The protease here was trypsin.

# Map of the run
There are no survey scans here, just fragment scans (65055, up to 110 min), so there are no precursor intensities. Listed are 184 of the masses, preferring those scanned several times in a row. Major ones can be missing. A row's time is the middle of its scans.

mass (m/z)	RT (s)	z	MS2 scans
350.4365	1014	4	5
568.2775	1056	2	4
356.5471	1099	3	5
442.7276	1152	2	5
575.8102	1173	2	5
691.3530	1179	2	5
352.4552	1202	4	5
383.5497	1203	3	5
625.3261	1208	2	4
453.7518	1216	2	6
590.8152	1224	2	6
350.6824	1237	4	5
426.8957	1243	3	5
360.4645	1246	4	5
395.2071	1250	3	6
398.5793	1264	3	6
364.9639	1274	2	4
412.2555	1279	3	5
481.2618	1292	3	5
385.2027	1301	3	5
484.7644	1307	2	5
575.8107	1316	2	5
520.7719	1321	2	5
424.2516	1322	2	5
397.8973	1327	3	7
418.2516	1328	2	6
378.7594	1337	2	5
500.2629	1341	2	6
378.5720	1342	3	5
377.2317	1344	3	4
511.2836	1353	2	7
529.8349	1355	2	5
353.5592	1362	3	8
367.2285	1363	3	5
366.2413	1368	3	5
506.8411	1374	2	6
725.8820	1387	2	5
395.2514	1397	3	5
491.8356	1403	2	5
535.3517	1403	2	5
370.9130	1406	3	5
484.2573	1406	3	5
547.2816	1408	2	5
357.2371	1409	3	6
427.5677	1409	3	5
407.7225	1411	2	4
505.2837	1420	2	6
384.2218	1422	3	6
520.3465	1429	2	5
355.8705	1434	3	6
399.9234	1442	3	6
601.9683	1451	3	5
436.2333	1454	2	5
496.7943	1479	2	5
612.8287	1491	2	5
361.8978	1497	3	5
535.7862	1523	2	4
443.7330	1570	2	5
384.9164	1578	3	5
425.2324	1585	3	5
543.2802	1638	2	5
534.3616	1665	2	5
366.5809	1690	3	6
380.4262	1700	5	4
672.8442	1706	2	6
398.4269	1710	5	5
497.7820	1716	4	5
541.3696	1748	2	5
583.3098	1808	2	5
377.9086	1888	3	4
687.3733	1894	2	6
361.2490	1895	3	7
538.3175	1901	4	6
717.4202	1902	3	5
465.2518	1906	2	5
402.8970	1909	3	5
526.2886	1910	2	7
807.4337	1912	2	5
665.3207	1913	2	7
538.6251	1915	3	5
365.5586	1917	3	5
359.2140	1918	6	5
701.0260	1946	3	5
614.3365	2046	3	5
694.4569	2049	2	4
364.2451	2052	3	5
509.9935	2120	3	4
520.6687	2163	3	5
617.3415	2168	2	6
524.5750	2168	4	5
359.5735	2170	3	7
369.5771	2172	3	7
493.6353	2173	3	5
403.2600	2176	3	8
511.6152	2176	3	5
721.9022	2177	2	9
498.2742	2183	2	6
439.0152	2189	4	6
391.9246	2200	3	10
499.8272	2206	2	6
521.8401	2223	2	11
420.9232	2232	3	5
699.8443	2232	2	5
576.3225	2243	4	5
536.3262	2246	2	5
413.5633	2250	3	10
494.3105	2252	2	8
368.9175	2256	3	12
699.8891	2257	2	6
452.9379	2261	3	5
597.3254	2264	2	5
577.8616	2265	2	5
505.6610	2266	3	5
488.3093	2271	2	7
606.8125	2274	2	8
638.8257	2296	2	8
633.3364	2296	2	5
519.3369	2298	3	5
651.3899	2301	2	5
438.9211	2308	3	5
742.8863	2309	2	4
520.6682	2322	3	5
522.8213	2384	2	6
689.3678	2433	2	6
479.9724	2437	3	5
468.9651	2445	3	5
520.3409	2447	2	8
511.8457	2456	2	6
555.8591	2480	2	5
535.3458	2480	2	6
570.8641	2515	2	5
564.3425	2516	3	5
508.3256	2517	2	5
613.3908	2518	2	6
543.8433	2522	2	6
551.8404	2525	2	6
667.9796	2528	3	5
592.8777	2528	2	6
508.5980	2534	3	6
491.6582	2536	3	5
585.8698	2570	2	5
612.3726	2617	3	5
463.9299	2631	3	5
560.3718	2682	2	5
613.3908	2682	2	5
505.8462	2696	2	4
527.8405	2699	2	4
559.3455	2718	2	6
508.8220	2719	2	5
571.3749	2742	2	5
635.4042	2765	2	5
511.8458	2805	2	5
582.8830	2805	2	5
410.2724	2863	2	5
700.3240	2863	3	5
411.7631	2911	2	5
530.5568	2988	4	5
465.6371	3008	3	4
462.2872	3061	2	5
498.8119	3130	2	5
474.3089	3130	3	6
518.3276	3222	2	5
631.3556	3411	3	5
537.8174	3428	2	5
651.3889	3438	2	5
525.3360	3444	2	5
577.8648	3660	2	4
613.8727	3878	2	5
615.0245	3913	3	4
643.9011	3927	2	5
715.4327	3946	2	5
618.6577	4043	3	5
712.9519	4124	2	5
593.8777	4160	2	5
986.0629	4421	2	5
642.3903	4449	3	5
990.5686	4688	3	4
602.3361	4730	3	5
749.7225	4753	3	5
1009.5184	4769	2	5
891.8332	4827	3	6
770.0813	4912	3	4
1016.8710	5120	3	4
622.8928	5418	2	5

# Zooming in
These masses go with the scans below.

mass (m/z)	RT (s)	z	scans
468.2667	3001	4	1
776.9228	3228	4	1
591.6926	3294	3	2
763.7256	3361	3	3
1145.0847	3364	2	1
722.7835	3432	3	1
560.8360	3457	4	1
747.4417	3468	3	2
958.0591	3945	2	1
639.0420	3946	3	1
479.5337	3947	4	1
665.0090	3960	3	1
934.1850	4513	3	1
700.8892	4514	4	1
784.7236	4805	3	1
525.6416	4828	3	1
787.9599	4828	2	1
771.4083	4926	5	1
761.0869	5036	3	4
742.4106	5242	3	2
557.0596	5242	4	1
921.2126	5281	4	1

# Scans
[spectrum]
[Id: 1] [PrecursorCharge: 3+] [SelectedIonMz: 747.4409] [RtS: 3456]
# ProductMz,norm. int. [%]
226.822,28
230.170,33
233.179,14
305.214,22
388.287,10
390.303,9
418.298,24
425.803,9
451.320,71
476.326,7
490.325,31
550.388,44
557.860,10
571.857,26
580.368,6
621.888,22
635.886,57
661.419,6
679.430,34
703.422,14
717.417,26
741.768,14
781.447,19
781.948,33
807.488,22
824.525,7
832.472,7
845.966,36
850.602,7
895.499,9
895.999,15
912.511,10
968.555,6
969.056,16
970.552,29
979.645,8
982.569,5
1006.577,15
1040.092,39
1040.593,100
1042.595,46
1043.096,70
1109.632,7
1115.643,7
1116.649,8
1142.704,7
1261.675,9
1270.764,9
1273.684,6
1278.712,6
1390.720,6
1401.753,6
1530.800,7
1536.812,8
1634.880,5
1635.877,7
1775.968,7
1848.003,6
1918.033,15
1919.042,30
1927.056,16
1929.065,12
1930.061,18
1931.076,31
Annotation: 305.21 (tag ion), 390.30 (a1), 418.30 (b1), 425.80 (b2²⁺), 451.32 (y1), 490.33 (b3²⁺), 550.39 (y2), 571.86 (b4²⁺), 635.89 (b5²⁺), 661.42 (y3-H2O), 679.43 (y3), 717.42 (b6²⁺), 741.77 (p-NH3³⁺), 781.45 (b7²⁺), 781.95 (b7²⁺ isotope), 807.49 (y4), 845.97 (b8²⁺), 850.60 (b2), 895.50 (b9²⁺), 896.00 (b9²⁺ isotope), 970.55 (y5), 979.65 (b3), 1142.70 (b4), 1261.68 (y7), 1270.76 (b5), 1390.72 (y8)
Putative IDs:
1. [TMTpro]-LK[TMTpro]EYQYQEVK[TMTpro] (prob. 0.99)

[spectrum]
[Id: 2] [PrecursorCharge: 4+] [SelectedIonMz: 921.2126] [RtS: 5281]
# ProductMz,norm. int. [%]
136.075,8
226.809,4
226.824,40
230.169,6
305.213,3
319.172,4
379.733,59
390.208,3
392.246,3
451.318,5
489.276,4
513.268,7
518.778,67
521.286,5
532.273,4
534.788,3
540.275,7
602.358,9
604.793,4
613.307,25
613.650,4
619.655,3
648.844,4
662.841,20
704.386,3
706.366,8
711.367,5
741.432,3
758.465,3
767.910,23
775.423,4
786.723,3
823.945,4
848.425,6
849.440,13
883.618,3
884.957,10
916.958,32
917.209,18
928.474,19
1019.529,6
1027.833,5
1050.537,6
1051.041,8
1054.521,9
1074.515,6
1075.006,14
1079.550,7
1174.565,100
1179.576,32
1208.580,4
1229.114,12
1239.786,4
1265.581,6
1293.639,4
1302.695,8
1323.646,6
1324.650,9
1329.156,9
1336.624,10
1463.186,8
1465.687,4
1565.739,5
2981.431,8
Annotation: 136.08 (imm(Y)), 305.21 (tag ion), 319.17 (y3), 379.73 (y7²⁺), 390.21 (y4), 392.25 (b1), 489.28 (y5), 513.27 (b6²⁺), 518.78 (y9²⁺), 521.29 (b2), 532.27 (PLYAS internal), 540.28 (b7-NH3²⁺), 602.36 (y6), 604.79 (b8-NH3²⁺), 613.31 (b8²⁺), 662.84 (b9²⁺), 706.37 (b4), 711.37 (b10²⁺), 741.43 (y7-NH3), 758.47 (y7), 767.91 (b11²⁺), 786.72 (y21³⁺), 848.43 (y15²⁺), 849.44 (b12²⁺), 884.96 (b13²⁺), 916.96 (p-NH3⁴⁺), 917.21 (p-NH3⁴⁺ isotope), 928.47 (b14²⁺), 1019.53 (y9-NH3), 1050.54 (b16²⁺), 1051.04 (b16²⁺ isotope), 1054.52 (y28³⁺), 1074.52 (y19²⁺), 1079.55 (b7-NH3), 1179.58 (y21²⁺), 1208.58 (b8-NH3), 1229.11 (y22²⁺), 1265.58 (y11-NH3), 1293.64 (y23²⁺), 1323.65 (b21²⁺), 1329.16 (y24²⁺), 1336.62 (y12-NH3), 1565.74 (y14-NH3)
Putative IDs:
1. [TMTpro]-SENAYRAEVPLYASMLTQAMDYDRIVAGSR (prob. 0.99)

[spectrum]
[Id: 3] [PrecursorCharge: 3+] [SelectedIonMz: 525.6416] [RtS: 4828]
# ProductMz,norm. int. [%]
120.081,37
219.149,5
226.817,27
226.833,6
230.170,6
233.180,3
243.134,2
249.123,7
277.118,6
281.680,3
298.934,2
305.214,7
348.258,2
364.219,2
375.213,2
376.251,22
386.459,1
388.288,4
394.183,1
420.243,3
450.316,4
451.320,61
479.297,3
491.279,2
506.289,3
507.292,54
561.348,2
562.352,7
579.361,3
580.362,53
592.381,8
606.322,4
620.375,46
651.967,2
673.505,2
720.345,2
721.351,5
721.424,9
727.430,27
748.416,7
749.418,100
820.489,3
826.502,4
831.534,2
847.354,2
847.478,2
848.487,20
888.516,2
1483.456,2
Annotation: 120.08 (imm(F)), 243.13 (IE internal), 249.12 (FE-CO internal), 277.12 (FE internal), 281.68 (y2-H2O²⁺), 305.21 (tag ion), 348.26 (a1), 364.22 (y3²⁺), 376.25 (b1), 451.32 (y1), 479.30 (a2), 507.29 (b2), 562.35 (y2-H2O), 580.36 (y2), 592.38 (a3), 620.38 (b3), 721.42 (a4), 727.43 (y3), 749.42 (b4), 820.49 (a5), 826.50 (y4), 848.49 (b5)
Putative IDs:
1. [TMTpro]-AMIEVFEK[TMTpro] (prob. 0.99)

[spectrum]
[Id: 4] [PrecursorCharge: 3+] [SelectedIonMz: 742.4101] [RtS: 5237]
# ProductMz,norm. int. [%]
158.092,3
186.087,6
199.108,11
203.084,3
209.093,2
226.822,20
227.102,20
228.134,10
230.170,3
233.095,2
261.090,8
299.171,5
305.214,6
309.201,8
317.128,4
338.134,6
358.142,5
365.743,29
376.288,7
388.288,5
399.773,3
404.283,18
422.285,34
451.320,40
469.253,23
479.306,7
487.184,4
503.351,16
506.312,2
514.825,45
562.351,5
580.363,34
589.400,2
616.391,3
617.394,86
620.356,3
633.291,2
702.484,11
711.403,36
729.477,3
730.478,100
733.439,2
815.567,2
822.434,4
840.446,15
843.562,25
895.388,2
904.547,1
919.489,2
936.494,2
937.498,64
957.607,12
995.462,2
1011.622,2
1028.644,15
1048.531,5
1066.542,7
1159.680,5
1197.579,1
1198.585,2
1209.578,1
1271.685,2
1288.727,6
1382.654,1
Annotation: 158.09 (NA-CO internal), 186.09 (NA internal), 199.11 (EP-CO internal), 203.08 (AM internal), 209.09 (EP-H2O internal), 227.10 (EP internal), 228.13 (NI internal), 233.10 (ME-CO internal), 261.09 (ME internal), 299.17 (INA internal), 305.21 (tag ion), 317.13 (NAM internal), 358.14 (MEP internal), 376.29 (a1), 404.28 (b1), 451.32 (y1), 469.25 (y5²⁺), 487.18 (MEPE internal), 503.35 (b2), 562.35 (y2-H2O), 580.36 (y2), 589.40 (a3), 617.39 (b3), 702.48 (a4), 711.40 (y3), 730.48 (b4), 815.57 (a5), 822.43 (y4-H2O), 840.45 (y4), 843.56 (b5), 919.49 (y5-H2O), 937.50 (y5), 957.61 (b6), 1011.62 (b7-NH3), 1028.64 (b7), 1048.53 (y6-H2O), 1066.54 (y6), 1159.68 (b8), 1197.58 (y7), 1198.59 (y7 isotope), 1288.73 (b9), 1382.65 (y9)
Putative IDs:
1. [TMTpro]-VVNIINAMEPEMEK[TMTpro] (prob. 0.99)

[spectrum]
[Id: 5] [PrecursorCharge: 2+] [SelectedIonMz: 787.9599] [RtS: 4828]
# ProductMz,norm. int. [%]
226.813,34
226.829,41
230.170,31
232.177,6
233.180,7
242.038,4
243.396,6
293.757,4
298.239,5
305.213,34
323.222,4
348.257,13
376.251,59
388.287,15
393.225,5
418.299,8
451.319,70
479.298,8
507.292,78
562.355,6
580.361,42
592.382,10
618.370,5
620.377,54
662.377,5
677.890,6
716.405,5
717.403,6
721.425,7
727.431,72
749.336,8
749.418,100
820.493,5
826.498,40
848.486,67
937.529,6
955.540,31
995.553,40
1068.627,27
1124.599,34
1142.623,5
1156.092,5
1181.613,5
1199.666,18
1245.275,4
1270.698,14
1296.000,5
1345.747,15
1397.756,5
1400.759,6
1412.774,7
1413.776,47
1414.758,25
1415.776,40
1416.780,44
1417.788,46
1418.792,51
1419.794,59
The same neutral mass as scan 3, at another charge and at about the same time. The peaks in common include that scan's b2, b3, b4, b5, y1, y2, y3 and y4.
Annotation: 305.21 (tag ion), 348.26 (a1), 376.25 (b1), 451.32 (y1), 479.30 (a2), 507.29 (b2), 562.36 (y2-H2O), 580.36 (y2), 592.38 (a3), 620.38 (b3), 721.43 (a4), 727.43 (y3), 749.42 (b4), 820.49 (a5), 826.50 (y4), 848.49 (b5), 937.53 (y5-H2O), 955.54 (y5), 995.55 (b6), 1068.63 (y6), 1124.60 (b7), 1199.67 (y7)
Putative IDs:
1. [TMTpro]-AMIEVFEK[TMTpro] (prob. 0.99)

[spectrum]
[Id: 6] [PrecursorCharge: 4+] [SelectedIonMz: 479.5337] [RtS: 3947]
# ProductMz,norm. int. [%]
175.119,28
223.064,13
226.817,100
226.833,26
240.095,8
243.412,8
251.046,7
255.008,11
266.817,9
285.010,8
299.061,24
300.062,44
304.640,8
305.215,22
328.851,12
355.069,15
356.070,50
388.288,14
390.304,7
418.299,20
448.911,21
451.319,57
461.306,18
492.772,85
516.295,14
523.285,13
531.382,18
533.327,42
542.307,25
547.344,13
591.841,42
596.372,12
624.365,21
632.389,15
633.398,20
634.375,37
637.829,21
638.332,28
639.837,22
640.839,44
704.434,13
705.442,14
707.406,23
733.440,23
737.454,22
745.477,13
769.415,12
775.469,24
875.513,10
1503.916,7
Annotation: 175.12 (y1), 305.22 (tag ion), 328.85 (y8³⁺), 390.30 (a1), 418.30 (b1), 492.77 (y8²⁺), 516.30 (y4), 533.33 (b2), 542.31 (y9²⁺), 591.84 (y10²⁺), 634.38 (b3), 705.44 (a4), 733.44 (b4), 769.42 (y6-NH3)
Putative IDs:
1. [TMTpro]-LDTVVVPTNRPMIR (prob. 0.99)

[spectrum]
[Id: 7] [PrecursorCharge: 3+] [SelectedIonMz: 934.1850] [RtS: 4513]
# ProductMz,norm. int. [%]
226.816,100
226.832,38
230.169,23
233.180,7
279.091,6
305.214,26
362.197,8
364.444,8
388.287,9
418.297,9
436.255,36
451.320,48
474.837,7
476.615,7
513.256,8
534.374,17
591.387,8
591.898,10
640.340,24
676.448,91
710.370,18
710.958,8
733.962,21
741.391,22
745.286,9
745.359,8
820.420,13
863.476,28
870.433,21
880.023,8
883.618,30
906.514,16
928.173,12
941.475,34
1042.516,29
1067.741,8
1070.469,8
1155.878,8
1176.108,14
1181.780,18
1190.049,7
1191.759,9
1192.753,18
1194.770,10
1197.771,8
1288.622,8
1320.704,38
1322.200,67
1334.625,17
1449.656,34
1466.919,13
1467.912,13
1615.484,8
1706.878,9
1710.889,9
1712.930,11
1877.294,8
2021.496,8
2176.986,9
Annotation: 305.21 (tag ion), 436.26 (b1), 451.32 (y1), 534.37 (y4²⁺), 640.34 (b3), 676.45 (y7²⁺), 733.96 (y8²⁺), 741.39 (b4), 870.43 (b5), 880.02 (y10²⁺), 883.62 (y2), 928.17 (p-H2O³⁺), 941.48 (b6), 1042.52 (b7), 1067.74 (y4), 1181.78 (y5), 1334.63 (b9), 1449.66 (b10), 1466.92 (y8), 1467.91 (y8 isotope)
Putative IDs:
1. [TMTpro]-MGFTEATYEN[Deamidated]GINALK[TMTpro]K[TMTpro] (prob. 0.99)

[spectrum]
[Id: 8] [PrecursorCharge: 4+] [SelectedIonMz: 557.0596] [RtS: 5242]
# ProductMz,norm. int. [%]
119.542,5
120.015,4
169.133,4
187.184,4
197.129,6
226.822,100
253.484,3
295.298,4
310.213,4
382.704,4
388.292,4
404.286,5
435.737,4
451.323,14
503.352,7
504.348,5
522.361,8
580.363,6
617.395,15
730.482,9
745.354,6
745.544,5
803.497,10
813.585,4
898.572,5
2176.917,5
The same neutral mass as scan 4, in a different charge state and at about the same time. Recurring here: that scan's b1, b2, b3, b4, y1 and y2.
Annotation: 404.29 (b1), 451.32 (y1), 503.35 (b2), 580.36 (y2), 617.40 (b3), 730.48 (b4)
Putative IDs:
1. [TMTpro]-VVNIINAMEPEMEK[TMTpro] (prob. 0.90)

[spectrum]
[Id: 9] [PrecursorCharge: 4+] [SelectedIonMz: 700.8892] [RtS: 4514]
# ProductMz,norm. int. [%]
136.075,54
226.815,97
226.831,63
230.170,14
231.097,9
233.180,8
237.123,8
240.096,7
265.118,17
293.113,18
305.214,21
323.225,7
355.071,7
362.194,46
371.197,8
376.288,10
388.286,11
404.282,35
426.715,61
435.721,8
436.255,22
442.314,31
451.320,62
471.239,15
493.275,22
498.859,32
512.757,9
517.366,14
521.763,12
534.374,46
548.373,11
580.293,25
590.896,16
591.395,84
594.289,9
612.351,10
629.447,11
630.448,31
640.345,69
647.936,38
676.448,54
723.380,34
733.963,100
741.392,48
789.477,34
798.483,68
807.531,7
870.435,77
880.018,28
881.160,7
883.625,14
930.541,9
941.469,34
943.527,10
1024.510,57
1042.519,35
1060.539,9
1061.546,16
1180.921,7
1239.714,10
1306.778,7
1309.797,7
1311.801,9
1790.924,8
Same neutral mass as scan 7, in a different charge state and at about the same time. The peaks in common include scan 7's b6, b7, y1, y2, y4²⁺, y7²⁺, y8²⁺ and y10²⁺.
Annotation: 136.08 (imm(Y)), 231.10 (TE internal), 237.12 (TY-CO internal), 265.12 (TY internal), 293.11 (YE internal), 305.21 (tag ion), 436.26 (b1), 442.31 (y2²⁺), 451.32 (y1), 493.28 (b2), 498.86 (y3²⁺), 534.37 (y4²⁺), 591.40 (y5²⁺), 612.35 (a3), 640.35 (b3), 647.94 (y6²⁺), 676.45 (y7²⁺), 723.38 (b4-H2O), 733.96 (y8²⁺), 741.39 (b4), 789.48 (y9-H2O²⁺), 798.48 (y9²⁺), 870.44 (b5), 880.02 (y10²⁺), 883.63 (y2), 930.54 (y11²⁺), 941.47 (b6), 1024.51 (b7-H2O), 1042.52 (b7)
Putative IDs:
1. [TMTpro]-MGFTEATYEN[Deamidated]GINALK[TMTpro]K[TMTpro] (prob. 0.99)

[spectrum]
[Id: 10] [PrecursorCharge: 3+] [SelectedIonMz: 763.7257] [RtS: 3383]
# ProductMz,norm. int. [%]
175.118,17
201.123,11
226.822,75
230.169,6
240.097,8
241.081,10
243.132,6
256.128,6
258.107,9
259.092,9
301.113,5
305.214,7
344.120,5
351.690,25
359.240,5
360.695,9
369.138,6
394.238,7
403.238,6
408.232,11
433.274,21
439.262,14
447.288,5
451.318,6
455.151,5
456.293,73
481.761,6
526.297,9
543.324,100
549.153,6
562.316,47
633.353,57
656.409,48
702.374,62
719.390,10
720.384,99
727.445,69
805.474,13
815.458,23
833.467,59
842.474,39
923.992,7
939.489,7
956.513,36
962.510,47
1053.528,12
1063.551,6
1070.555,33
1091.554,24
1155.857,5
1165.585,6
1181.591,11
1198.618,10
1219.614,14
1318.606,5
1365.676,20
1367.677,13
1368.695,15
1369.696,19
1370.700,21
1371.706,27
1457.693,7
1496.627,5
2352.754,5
Annotation: 175.12 (y1), 201.12 (SL internal), 240.10 (EQ-H2O internal), 241.08 (EE-H2O internal), 243.13 (LE internal), 256.13 (SPA internal), 258.11 (EQ internal), 259.09 (EE internal), 301.11 (NDA internal), 305.21 (tag ion), 344.12 (NND internal), 359.24 (y3), 433.27 (b1), 439.26 (y4-NH3), 456.29 (y4), 526.30 (y5-NH3), 543.32 (y5), 562.32 (b2), 633.35 (b3), 656.41 (y6), 702.37 (b4-H2O), 720.38 (b4), 727.45 (y7), 805.47 (a5), 815.46 (b5-H2O), 833.47 (b5), 842.47 (y8), 939.49 (y9-NH3), 956.51 (y9), 962.51 (b6), 1053.53 (y10-NH3), 1070.56 (y10), 1091.55 (b7), 1181.59 (y11-NH3), 1198.62 (y11), 1219.61 (b8)
Putative IDs:
1. [TMTpro]-QQ[Deamidated]ASLEEQNNDALSPAIR (prob. 0.95)

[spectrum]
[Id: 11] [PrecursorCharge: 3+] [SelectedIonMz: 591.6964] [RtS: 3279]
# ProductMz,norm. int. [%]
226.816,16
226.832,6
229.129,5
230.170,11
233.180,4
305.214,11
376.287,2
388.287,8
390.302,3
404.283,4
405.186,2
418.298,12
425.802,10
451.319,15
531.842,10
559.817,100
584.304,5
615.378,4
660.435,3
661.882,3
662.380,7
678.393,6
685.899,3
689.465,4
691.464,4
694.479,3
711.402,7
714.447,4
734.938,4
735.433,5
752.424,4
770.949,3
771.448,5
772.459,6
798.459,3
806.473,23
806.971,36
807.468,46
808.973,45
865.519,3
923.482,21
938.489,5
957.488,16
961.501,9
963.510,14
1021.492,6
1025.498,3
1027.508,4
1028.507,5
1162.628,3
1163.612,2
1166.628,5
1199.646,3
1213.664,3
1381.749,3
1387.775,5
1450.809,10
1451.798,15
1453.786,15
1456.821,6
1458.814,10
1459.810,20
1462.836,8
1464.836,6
Annotation: 305.21 (tag ion), 390.30 (a1), 418.30 (b1), 425.80 (b2²⁺), 451.32 (y1), 531.84 (b4²⁺), 661.88 (b6²⁺), 678.39 (y6²⁺), 711.40 (y3), 923.48 (y5)
Putative IDs:
1. [TMTpro]-LK[TMTpro]PDEMK[TMTpro] (prob. 0.90)

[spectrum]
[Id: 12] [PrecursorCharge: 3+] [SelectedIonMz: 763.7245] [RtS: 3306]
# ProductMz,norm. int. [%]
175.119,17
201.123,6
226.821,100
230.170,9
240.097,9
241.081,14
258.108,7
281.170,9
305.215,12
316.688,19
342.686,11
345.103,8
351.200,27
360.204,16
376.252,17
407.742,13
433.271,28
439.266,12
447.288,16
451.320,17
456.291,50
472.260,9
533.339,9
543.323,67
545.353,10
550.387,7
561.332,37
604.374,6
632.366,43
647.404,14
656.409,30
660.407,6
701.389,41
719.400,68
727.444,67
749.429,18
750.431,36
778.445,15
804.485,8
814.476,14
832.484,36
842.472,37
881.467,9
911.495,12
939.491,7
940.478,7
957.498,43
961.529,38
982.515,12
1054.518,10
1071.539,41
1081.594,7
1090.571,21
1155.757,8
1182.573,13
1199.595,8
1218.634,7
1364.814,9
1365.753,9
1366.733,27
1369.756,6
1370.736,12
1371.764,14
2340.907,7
Same precursor as scan 10. A modification may sit on another residue here, which would move the fragments between the two sites. Shared peaks include scan 10's b1, y1, y4, y5, y6, y7 and y8.
Annotation: 175.12 (y1), 201.12 (SL internal), 240.10 (EQ-H2O internal), 258.11 (EQ internal), 305.22 (tag ion), 345.10 (NN[Deamidated]D internal), 433.27 (b1), 439.27 (y4-NH3), 456.29 (y4), 533.34 (a2), 543.32 (y5), 561.33 (b2), 604.37 (a3), 632.37 (b3), 656.41 (y6), 701.39 (b4-H2O), 719.40 (b4), 727.44 (y7), 804.49 (a5), 814.48 (b5-H2O), 832.48 (b5), 842.47 (y8), 939.49 (y9-H2O), 940.48 (y9-NH3), 957.50 (y9), 961.53 (b6), 1054.52 (y10-NH3), 1071.54 (y10), 1090.57 (b7), 1182.57 (y11-NH3), 1199.60 (y11), 1218.63 (b8)
Putative IDs:
1. [TMTpro]-QQASLEEQNN[Deamidated]DALSPAIR (prob. 0.99)

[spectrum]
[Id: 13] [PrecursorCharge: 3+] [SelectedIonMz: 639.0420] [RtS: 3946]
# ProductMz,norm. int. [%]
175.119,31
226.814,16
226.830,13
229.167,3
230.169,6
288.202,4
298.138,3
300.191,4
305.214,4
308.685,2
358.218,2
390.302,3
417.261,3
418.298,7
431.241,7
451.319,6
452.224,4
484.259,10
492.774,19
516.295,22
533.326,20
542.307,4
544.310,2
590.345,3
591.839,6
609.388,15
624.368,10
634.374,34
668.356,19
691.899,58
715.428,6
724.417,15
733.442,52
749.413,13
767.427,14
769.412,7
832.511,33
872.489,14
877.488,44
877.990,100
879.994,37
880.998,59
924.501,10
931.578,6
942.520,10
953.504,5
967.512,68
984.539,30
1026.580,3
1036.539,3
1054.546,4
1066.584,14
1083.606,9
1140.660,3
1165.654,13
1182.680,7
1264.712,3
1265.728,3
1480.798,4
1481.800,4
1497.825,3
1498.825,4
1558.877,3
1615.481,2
The same neutral mass as scan 6, in a different charge state and at about the same time. The peaks in common include scan 6's b2, b3, b4, y1, y4, y8²⁺, y9²⁺ and y10²⁺.
Annotation: 175.12 (y1), 288.20 (y2), 300.19 (TVV internal), 305.21 (tag ion), 390.30 (a1), 418.30 (b1), 484.26 (y8-NH3²⁺), 492.77 (y8²⁺), 516.30 (y4), 533.33 (b2), 542.31 (y9²⁺), 591.84 (y10²⁺), 634.37 (b3), 691.90 (y12²⁺), 715.43 (b4-H2O), 733.44 (b4), 749.41 (y13²⁺), 769.41 (y6-NH3), 832.51 (b5), 931.58 (b6), 967.51 (y8-NH3), 984.54 (y8), 1066.58 (y9-NH3), 1083.61 (y9), 1165.65 (y10-NH3), 1182.68 (y10), 1264.71 (y11-NH3), 1480.80 (y13-NH3), 1481.80 (y13-NH3 isotope), 1497.83 (y13), 1498.83 (y13 isotope)
Putative IDs:
1. [TMTpro]-LDTVVVPTNRPMIR (prob. 0.99)

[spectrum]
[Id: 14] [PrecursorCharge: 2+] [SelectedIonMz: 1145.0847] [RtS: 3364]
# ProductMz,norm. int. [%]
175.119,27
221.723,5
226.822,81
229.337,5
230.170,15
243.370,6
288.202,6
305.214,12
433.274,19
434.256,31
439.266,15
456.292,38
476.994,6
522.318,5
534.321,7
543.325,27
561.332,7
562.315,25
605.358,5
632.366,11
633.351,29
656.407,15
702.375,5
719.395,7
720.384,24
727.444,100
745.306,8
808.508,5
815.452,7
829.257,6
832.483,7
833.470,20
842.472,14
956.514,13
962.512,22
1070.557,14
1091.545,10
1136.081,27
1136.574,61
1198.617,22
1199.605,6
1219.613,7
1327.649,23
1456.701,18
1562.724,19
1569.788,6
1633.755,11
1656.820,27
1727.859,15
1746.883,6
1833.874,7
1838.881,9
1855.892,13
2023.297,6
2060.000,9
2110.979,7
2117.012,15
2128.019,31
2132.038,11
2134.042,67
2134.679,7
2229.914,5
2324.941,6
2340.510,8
The same neutral mass as scan 10, at another charge and at about the same time. A modification may sit on another residue here, which would move the fragments between the two sites. The peaks in common include that scan's y4, y5, y6, y7, y8, y9, y10 and y11.
Annotation: 175.12 (y1), 288.20 (y2), 305.21 (tag ion), 434.26 (b1), 439.27 (y4-NH3), 456.29 (y4), 534.32 (a2), 543.33 (y5), 562.32 (b2), 605.36 (a3), 633.35 (b3), 656.41 (y6), 702.38 (b4-H2O), 720.38 (b4), 727.44 (y7), 815.45 (b5-H2O), 833.47 (b5), 842.47 (y8), 956.51 (y9), 962.51 (b6), 1070.56 (y10), 1091.55 (b7), 1136.08 (p-H2O²⁺), 1136.57 (p-NH3²⁺), 1198.62 (y11), 1219.61 (b8), 1327.65 (y12), 1456.70 (y13), 1562.72 (b11), 1569.79 (y14), 1633.76 (b12), 1656.82 (y15), 1727.86 (y16), 1833.87 (b14), 1838.88 (y17-NH3)
Putative IDs:
1. [TMTpro]-Q[Deamidated]QASLEEQNNDALSPAIR (prob. 0.85)
2. [TMTpro]-QQ[Deamidated]ASLEEQNNDALSPAIR (prob. 0.10)
Positional isomers that this scan does not fully resolve.

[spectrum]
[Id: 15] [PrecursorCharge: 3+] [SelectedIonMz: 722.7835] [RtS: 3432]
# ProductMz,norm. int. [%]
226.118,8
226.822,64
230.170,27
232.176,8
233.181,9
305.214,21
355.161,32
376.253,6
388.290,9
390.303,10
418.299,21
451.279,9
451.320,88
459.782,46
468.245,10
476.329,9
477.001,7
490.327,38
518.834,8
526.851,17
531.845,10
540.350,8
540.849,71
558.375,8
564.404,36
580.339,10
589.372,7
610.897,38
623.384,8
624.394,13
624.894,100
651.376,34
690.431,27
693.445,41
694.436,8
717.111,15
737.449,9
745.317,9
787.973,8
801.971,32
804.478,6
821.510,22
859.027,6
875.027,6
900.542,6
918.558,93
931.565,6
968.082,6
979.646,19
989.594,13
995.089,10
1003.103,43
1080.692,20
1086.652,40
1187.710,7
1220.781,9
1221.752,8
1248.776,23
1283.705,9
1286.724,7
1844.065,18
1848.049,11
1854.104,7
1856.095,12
Annotation: 226.12 (PQ internal), 305.21 (tag ion), 355.16 (PQE internal), 390.30 (a1), 418.30 (b1), 451.32 (y1), 459.78 (y5²⁺), 468.25 (PQEI internal), 490.33 (b3²⁺), 531.85 (b4-H2O²⁺), 540.85 (b4²⁺), 564.40 (y2), 589.37 (b5²⁺), 624.89 (b6²⁺), 693.45 (y3), 717.11 (p-NH3³⁺), 737.45 (b8²⁺), 801.97 (b9²⁺), 804.48 (y4-NH3), 821.51 (y4), 875.03 (y10²⁺), 900.54 (y5-H2O), 918.56 (y5), 979.65 (b3), 989.59 (y6), 1080.69 (b4), 1086.65 (y7), 1187.71 (y8), 1220.78 (a6), 1248.78 (b6)
Putative IDs:
1. [TMTpro]-LK[TMTpro]ETPAPQEIK[TMTpro] (prob. 0.99)

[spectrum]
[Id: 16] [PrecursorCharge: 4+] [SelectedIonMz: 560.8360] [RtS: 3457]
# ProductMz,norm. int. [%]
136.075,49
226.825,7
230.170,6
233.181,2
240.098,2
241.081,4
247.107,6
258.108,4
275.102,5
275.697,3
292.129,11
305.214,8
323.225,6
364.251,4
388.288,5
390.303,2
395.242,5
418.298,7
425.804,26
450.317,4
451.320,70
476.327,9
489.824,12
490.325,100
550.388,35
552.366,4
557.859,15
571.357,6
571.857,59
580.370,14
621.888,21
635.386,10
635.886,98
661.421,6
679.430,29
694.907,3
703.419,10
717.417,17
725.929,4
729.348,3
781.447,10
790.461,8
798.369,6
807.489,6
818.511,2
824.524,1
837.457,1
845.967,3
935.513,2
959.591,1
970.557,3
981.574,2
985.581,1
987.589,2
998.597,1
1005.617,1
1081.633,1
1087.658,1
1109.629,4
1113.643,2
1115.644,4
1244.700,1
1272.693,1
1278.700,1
Same neutral mass as scan 1, at another charge and at about the same time. Recurring here: scan 1's b6²⁺, b7²⁺, b8²⁺, y1, y2, y3, y4 and y5.
Annotation: 136.08 (imm(Y)), 240.10 (QE-H2O internal), 258.11 (QE internal), 275.70 (y2²⁺), 292.13 (YQ internal), 305.21 (tag ion), 390.30 (a1), 395.24 (y4-H2O²⁺), 418.30 (b1), 425.80 (b2²⁺), 451.32 (y1), 490.33 (b3²⁺), 550.39 (y2), 571.86 (b4²⁺), 635.89 (b5²⁺), 661.42 (y3-H2O), 679.43 (y3), 717.42 (b6²⁺), 781.45 (b7²⁺), 790.46 (y4-NH3), 807.49 (y4), 837.46 (b8-NH3²⁺), 845.97 (b8²⁺), 970.56 (y5)
Putative IDs:
1. [TMTpro]-LK[TMTpro]EYQYQEVK[TMTpro] (prob. 0.90)

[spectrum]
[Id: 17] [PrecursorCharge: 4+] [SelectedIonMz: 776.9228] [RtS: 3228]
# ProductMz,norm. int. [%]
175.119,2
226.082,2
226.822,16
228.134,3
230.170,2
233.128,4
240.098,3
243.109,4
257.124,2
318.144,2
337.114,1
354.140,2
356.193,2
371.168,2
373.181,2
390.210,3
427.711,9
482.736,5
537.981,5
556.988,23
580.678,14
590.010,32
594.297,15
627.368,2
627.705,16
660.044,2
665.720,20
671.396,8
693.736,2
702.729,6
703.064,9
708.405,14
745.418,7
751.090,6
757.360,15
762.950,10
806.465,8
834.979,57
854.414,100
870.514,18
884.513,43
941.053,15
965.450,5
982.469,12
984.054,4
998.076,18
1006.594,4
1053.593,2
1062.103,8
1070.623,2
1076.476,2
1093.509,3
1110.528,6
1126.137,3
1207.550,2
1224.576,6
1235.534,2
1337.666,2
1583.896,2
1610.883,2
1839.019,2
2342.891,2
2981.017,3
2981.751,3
Annotation: 175.12 (y1), 228.13 (LN internal), 243.11 (NQ internal), 257.12 (QQ internal), 318.14 (PYG internal), 356.19 (LNQ internal), 371.17 (NQQ internal), 373.18 (y3-NH3), 390.21 (y3), 427.71 (y7²⁺), 482.74 (y8-H2O²⁺), 537.98 (b10³⁺), 556.99 (b11³⁺), 590.01 (b12³⁺), 594.30 (y5), 627.71 (b13³⁺), 665.72 (b14³⁺), 708.41 (b15³⁺), 751.09 (b16³⁺), 757.36 (y6), 762.95 (b9²⁺), 806.47 (b10²⁺), 834.98 (b11²⁺), 854.41 (y7), 884.51 (b12²⁺), 941.05 (b13²⁺), 965.45 (y8-NH3), 982.47 (y8), 998.08 (b14²⁺), 1053.59 (b15-NH3²⁺), 1062.10 (b15²⁺), 1093.51 (y9-NH3), 1110.53 (y9), 1126.14 (b16²⁺), 1207.55 (y10-NH3), 1224.58 (y10), 1337.67 (y11)
Putative IDs:
1. [TMTpro]-RGK[TMTpro]GTVSTESGVLNQQPYGFNTR (prob. 0.99)

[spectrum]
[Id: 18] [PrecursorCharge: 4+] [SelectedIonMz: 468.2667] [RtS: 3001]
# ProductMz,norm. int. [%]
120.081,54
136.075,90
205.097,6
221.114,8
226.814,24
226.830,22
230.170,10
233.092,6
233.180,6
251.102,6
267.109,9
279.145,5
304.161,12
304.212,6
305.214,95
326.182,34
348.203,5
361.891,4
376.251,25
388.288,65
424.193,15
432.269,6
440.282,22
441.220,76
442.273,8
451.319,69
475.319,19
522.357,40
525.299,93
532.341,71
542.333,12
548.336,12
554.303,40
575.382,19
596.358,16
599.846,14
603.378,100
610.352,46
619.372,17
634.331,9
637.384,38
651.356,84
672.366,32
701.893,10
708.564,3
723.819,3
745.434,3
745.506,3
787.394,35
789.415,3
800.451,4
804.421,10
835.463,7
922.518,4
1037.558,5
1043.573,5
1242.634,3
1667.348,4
Annotation: 120.08 (imm(F)), 136.08 (imm(Y)), 205.10 (GF internal), 221.11 (y3²⁺), 267.11 (HE internal), 304.16 (y2), 305.21 (tag ion), 326.18 (y5²⁺), 348.20 (PLH internal), 361.89 (y6³⁺), 424.19 (y3-NH3), 440.28 (a1), 441.22 (y3), 525.30 (b2), 542.33 (y6²⁺), 548.34 (DK[TMTpro] internal), 554.30 (y4), 599.85 (y7²⁺), 610.35 (b5²⁺), 634.33 (y5-NH3), 651.36 (y5), 672.37 (b3), 701.89 (y9²⁺), 787.39 (b4)
Putative IDs:
1. [TMTpro]-YGFDK[TMTpro]PLHER (prob. 0.95)

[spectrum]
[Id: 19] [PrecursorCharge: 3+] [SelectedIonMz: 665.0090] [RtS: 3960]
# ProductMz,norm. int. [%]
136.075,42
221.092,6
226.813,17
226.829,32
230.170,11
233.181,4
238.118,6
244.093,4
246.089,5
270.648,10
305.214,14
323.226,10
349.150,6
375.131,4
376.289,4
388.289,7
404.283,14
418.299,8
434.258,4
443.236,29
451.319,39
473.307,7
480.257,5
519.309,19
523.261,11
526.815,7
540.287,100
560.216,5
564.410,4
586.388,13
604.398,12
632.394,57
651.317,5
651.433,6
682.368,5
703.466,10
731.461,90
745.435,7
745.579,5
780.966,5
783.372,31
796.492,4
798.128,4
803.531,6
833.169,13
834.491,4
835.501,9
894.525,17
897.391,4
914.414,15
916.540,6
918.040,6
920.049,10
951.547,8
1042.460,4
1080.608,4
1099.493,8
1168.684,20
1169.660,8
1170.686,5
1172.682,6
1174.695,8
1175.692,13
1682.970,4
Annotation: 136.08 (imm(Y)), 221.09 (YG internal), 244.09 (NE internal), 246.09 (MN internal), 270.65 (y5²⁺), 305.21 (tag ion), 349.15 (YGQ internal), 375.13 (MNE internal), 376.29 (a1), 404.28 (b1), 443.24 (y4), 519.31 (b2), 523.26 (y5-NH3), 540.29 (y5), 604.40 (a3), 632.39 (b3), 651.32 (y6-H2O), 703.47 (a4), 731.46 (b4), 783.37 (y7), 894.53 (b5), 897.39 (y8-NH3), 914.41 (y8), 951.55 (b6), 1099.49 (y10)
Putative IDs:
1. [TMTpro]-VS[Formyl]LVYGQMNEPPGNR (prob. 0.90)

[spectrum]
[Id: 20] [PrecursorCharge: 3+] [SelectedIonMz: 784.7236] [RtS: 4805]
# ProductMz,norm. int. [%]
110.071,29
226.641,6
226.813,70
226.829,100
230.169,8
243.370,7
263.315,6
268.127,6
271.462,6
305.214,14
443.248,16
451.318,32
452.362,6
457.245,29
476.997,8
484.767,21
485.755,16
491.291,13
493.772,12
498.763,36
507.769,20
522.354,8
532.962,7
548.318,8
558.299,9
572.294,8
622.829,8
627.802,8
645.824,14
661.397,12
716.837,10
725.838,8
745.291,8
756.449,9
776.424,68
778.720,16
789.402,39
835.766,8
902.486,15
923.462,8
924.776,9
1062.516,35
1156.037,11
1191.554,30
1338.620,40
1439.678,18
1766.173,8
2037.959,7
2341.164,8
Annotation: 110.07 (imm(H)), 305.21 (tag ion), 457.25 (b5²⁺), 491.29 (b1), 498.76 (b6-H2O²⁺), 507.77 (b6²⁺), 548.32 (b2), 572.29 (b7-H2O²⁺), 645.82 (b8²⁺), 661.40 (b3), 716.84 (b9-H2O²⁺), 725.84 (b9²⁺), 776.42 (b4), 778.72 (p-H2O³⁺), 789.40 (y7), 902.49 (y8), 1062.52 (y9), 1191.55 (y10), 1338.62 (y11), 1439.68 (y12)
Putative IDs:
1. [TMTpro]-WGIDHTFEC[Carbamidomethyl]IGNVNVMR (prob. 0.99)

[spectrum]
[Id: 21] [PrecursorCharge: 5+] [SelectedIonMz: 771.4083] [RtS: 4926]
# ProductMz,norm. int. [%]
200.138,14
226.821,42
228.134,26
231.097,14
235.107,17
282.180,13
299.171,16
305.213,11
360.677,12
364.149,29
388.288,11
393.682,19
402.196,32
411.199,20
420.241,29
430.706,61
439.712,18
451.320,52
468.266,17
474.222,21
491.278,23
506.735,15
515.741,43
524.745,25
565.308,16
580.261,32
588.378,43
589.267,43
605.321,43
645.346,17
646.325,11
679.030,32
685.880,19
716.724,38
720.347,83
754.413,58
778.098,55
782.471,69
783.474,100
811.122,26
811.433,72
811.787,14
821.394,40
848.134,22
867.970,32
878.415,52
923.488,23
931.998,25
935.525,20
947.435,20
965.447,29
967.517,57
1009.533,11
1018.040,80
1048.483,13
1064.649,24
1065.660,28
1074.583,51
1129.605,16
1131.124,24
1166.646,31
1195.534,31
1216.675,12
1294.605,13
Annotation: 200.14 (VQ-CO internal), 228.13 (VQ internal), 231.10 (TE internal), 299.17 (QVA internal), 305.21 (tag ion), 420.24 (b1), 451.32 (y1), 468.27 (y5²⁺), 491.28 (b2), 565.31 (y7²⁺), 588.38 (y2), 605.32 (b3), 645.35 (y14³⁺), 679.03 (y15³⁺), 685.88 (y9²⁺), 716.72 (y16³⁺), 720.35 (b4), 754.41 (y10²⁺), 778.10 (y18³⁺), 811.12 (y19³⁺), 811.43 (y11²⁺), 821.39 (b5), 867.97 (y12²⁺), 878.42 (b6), 923.49 (y13-NH3²⁺), 932.00 (y13²⁺), 935.53 (y5), 947.44 (b7-H2O), 965.45 (b7), 967.52 (y14²⁺), 1009.53 (y15-NH3²⁺), 1018.04 (y15²⁺), 1048.48 (b8-H2O), 1074.58 (y16²⁺), 1129.61 (y7), 1131.12 (y17²⁺), 1166.65 (y18²⁺), 1195.53 (b9), 1294.61 (b10)
Putative IDs:
1. [TMTpro]-DANDTGSTEVQVALLTAQINHLQGHFAEHK[TMTpro] (prob. 0.99)

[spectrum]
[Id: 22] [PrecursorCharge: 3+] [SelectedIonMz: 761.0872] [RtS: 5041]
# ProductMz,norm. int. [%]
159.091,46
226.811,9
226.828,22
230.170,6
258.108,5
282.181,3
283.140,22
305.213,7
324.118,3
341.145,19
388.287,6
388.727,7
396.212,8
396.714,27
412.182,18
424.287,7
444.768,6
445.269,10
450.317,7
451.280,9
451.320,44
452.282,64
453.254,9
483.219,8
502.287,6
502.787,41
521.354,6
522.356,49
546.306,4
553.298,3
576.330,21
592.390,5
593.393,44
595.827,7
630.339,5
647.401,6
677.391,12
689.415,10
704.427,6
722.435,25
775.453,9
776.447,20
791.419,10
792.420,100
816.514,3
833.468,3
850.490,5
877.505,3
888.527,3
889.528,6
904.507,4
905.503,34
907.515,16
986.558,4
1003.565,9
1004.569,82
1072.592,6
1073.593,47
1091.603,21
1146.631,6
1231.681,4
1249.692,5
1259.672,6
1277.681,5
Annotation: 159.09 (imm(W)), 258.11 (QE internal), 283.14 (PGQ internal), 305.21 (tag ion), 341.15 (PQD internal), 412.18 (PGQE internal), 424.29 (a1), 451.32 (y1), 452.28 (b1), 483.22 (PGQEA internal), 502.79 (y7²⁺), 522.36 (y2), 553.30 (PQDIV internal), 593.39 (y3), 595.83 (y8²⁺), 630.34 (y9-H2O²⁺), 677.39 (b3), 704.43 (y4-H2O), 722.44 (y4), 792.42 (b4), 833.47 (y5-NH3), 850.49 (y5), 877.51 (a5), 905.50 (b5), 907.52 (y6), 986.56 (b6-H2O), 1004.57 (b6), 1073.59 (b7-H2O), 1091.60 (b7), 1249.69 (a8), 1259.67 (b8-H2O), 1277.68 (b8)
Putative IDs:
1. [TMTpro]-FPQDIVSWPGQEAAK[TMTpro] (prob. 0.99)

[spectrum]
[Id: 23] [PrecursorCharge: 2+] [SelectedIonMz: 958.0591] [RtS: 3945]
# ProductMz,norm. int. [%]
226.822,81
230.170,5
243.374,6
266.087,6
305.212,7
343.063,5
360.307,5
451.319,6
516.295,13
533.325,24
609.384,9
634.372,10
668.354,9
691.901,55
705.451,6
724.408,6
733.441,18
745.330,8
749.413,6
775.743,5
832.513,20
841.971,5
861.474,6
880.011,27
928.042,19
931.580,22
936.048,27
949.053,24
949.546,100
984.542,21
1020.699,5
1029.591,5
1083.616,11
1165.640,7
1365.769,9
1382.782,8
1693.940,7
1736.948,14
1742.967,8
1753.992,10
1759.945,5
The same neutral mass as scan 13, at another charge and at about the same time. Recurring here: scan 13's b4, b5, b6, y4, y8, y9, y12²⁺ and y13²⁺.
Annotation: 305.21 (tag ion), 516.30 (y4), 533.33 (b2), 634.37 (b3), 691.90 (y12²⁺), 705.45 (a4), 733.44 (b4), 749.41 (y13²⁺), 832.51 (b5), 931.58 (b6), 949.05 (p-H2O²⁺), 949.55 (p-NH3²⁺), 984.54 (y8), 1083.62 (y9), 1165.64 (y10-NH3), 1365.77 (y12-NH3), 1382.78 (y12)
Putative IDs:
1. [TMTpro]-LDTVVVPTNRPMIR (prob. 0.99)

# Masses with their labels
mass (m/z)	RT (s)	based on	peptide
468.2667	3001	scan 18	[TMTpro]-YGFDK[TMTpro]PLHER
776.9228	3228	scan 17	[TMTpro]-RGK[TMTpro]GTVSTESGVLNQQPYGFNTR
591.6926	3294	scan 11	[TMTpro]-LK[TMTpro]PDEMK[TMTpro]
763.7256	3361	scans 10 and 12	[TMTpro]-QQASLEEQNN[Deamidated]DALSPAIR
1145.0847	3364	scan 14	[TMTpro]-Q[Deamidated]QASLEEQNNDALSPAIR (site uncertain)
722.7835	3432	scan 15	[TMTpro]-LK[TMTpro]ETPAPQEIK[TMTpro]
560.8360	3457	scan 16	[TMTpro]-LK[TMTpro]EYQYQEVK[TMTpro]
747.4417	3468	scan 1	[TMTpro]-LK[TMTpro]EYQYQEVK[TMTpro]
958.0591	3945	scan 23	[TMTpro]-LDTVVVPTNRPMIR
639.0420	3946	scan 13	[TMTpro]-LDTVVVPTNRPMIR
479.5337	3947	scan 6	[TMTpro]-LDTVVVPTNRPMIR
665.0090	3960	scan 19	[TMTpro]-VS[Formyl]LVYGQMNEPPGNR
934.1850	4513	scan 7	[TMTpro]-MGFTEATYEN[Deamidated]GINALK[TMTpro]K[TMTpro]
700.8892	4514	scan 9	[TMTpro]-MGFTEATYEN[Deamidated]GINALK[TMTpro]K[TMTpro]
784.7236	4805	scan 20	[TMTpro]-WGIDHTFEC[Carbamidomethyl]IGNVNVMR
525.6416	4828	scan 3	[TMTpro]-AMIEVFEK[TMTpro]
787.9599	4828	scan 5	[TMTpro]-AMIEVFEK[TMTpro]
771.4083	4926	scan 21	[TMTpro]-DANDTGSTEVQVALLTAQINHLQGHFAEHK[TMTpro]
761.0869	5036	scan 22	[TMTpro]-FPQDIVSWPGQEAAK[TMTpro]
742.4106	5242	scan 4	[TMTpro]-VVNIINAMEPEMEK[TMTpro]
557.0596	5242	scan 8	[TMTpro]-VVNIINAMEPEMEK[TMTpro]
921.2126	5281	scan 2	[TMTpro]-SENAYRAEVPLYASMLTQAMDYDRIVAGSR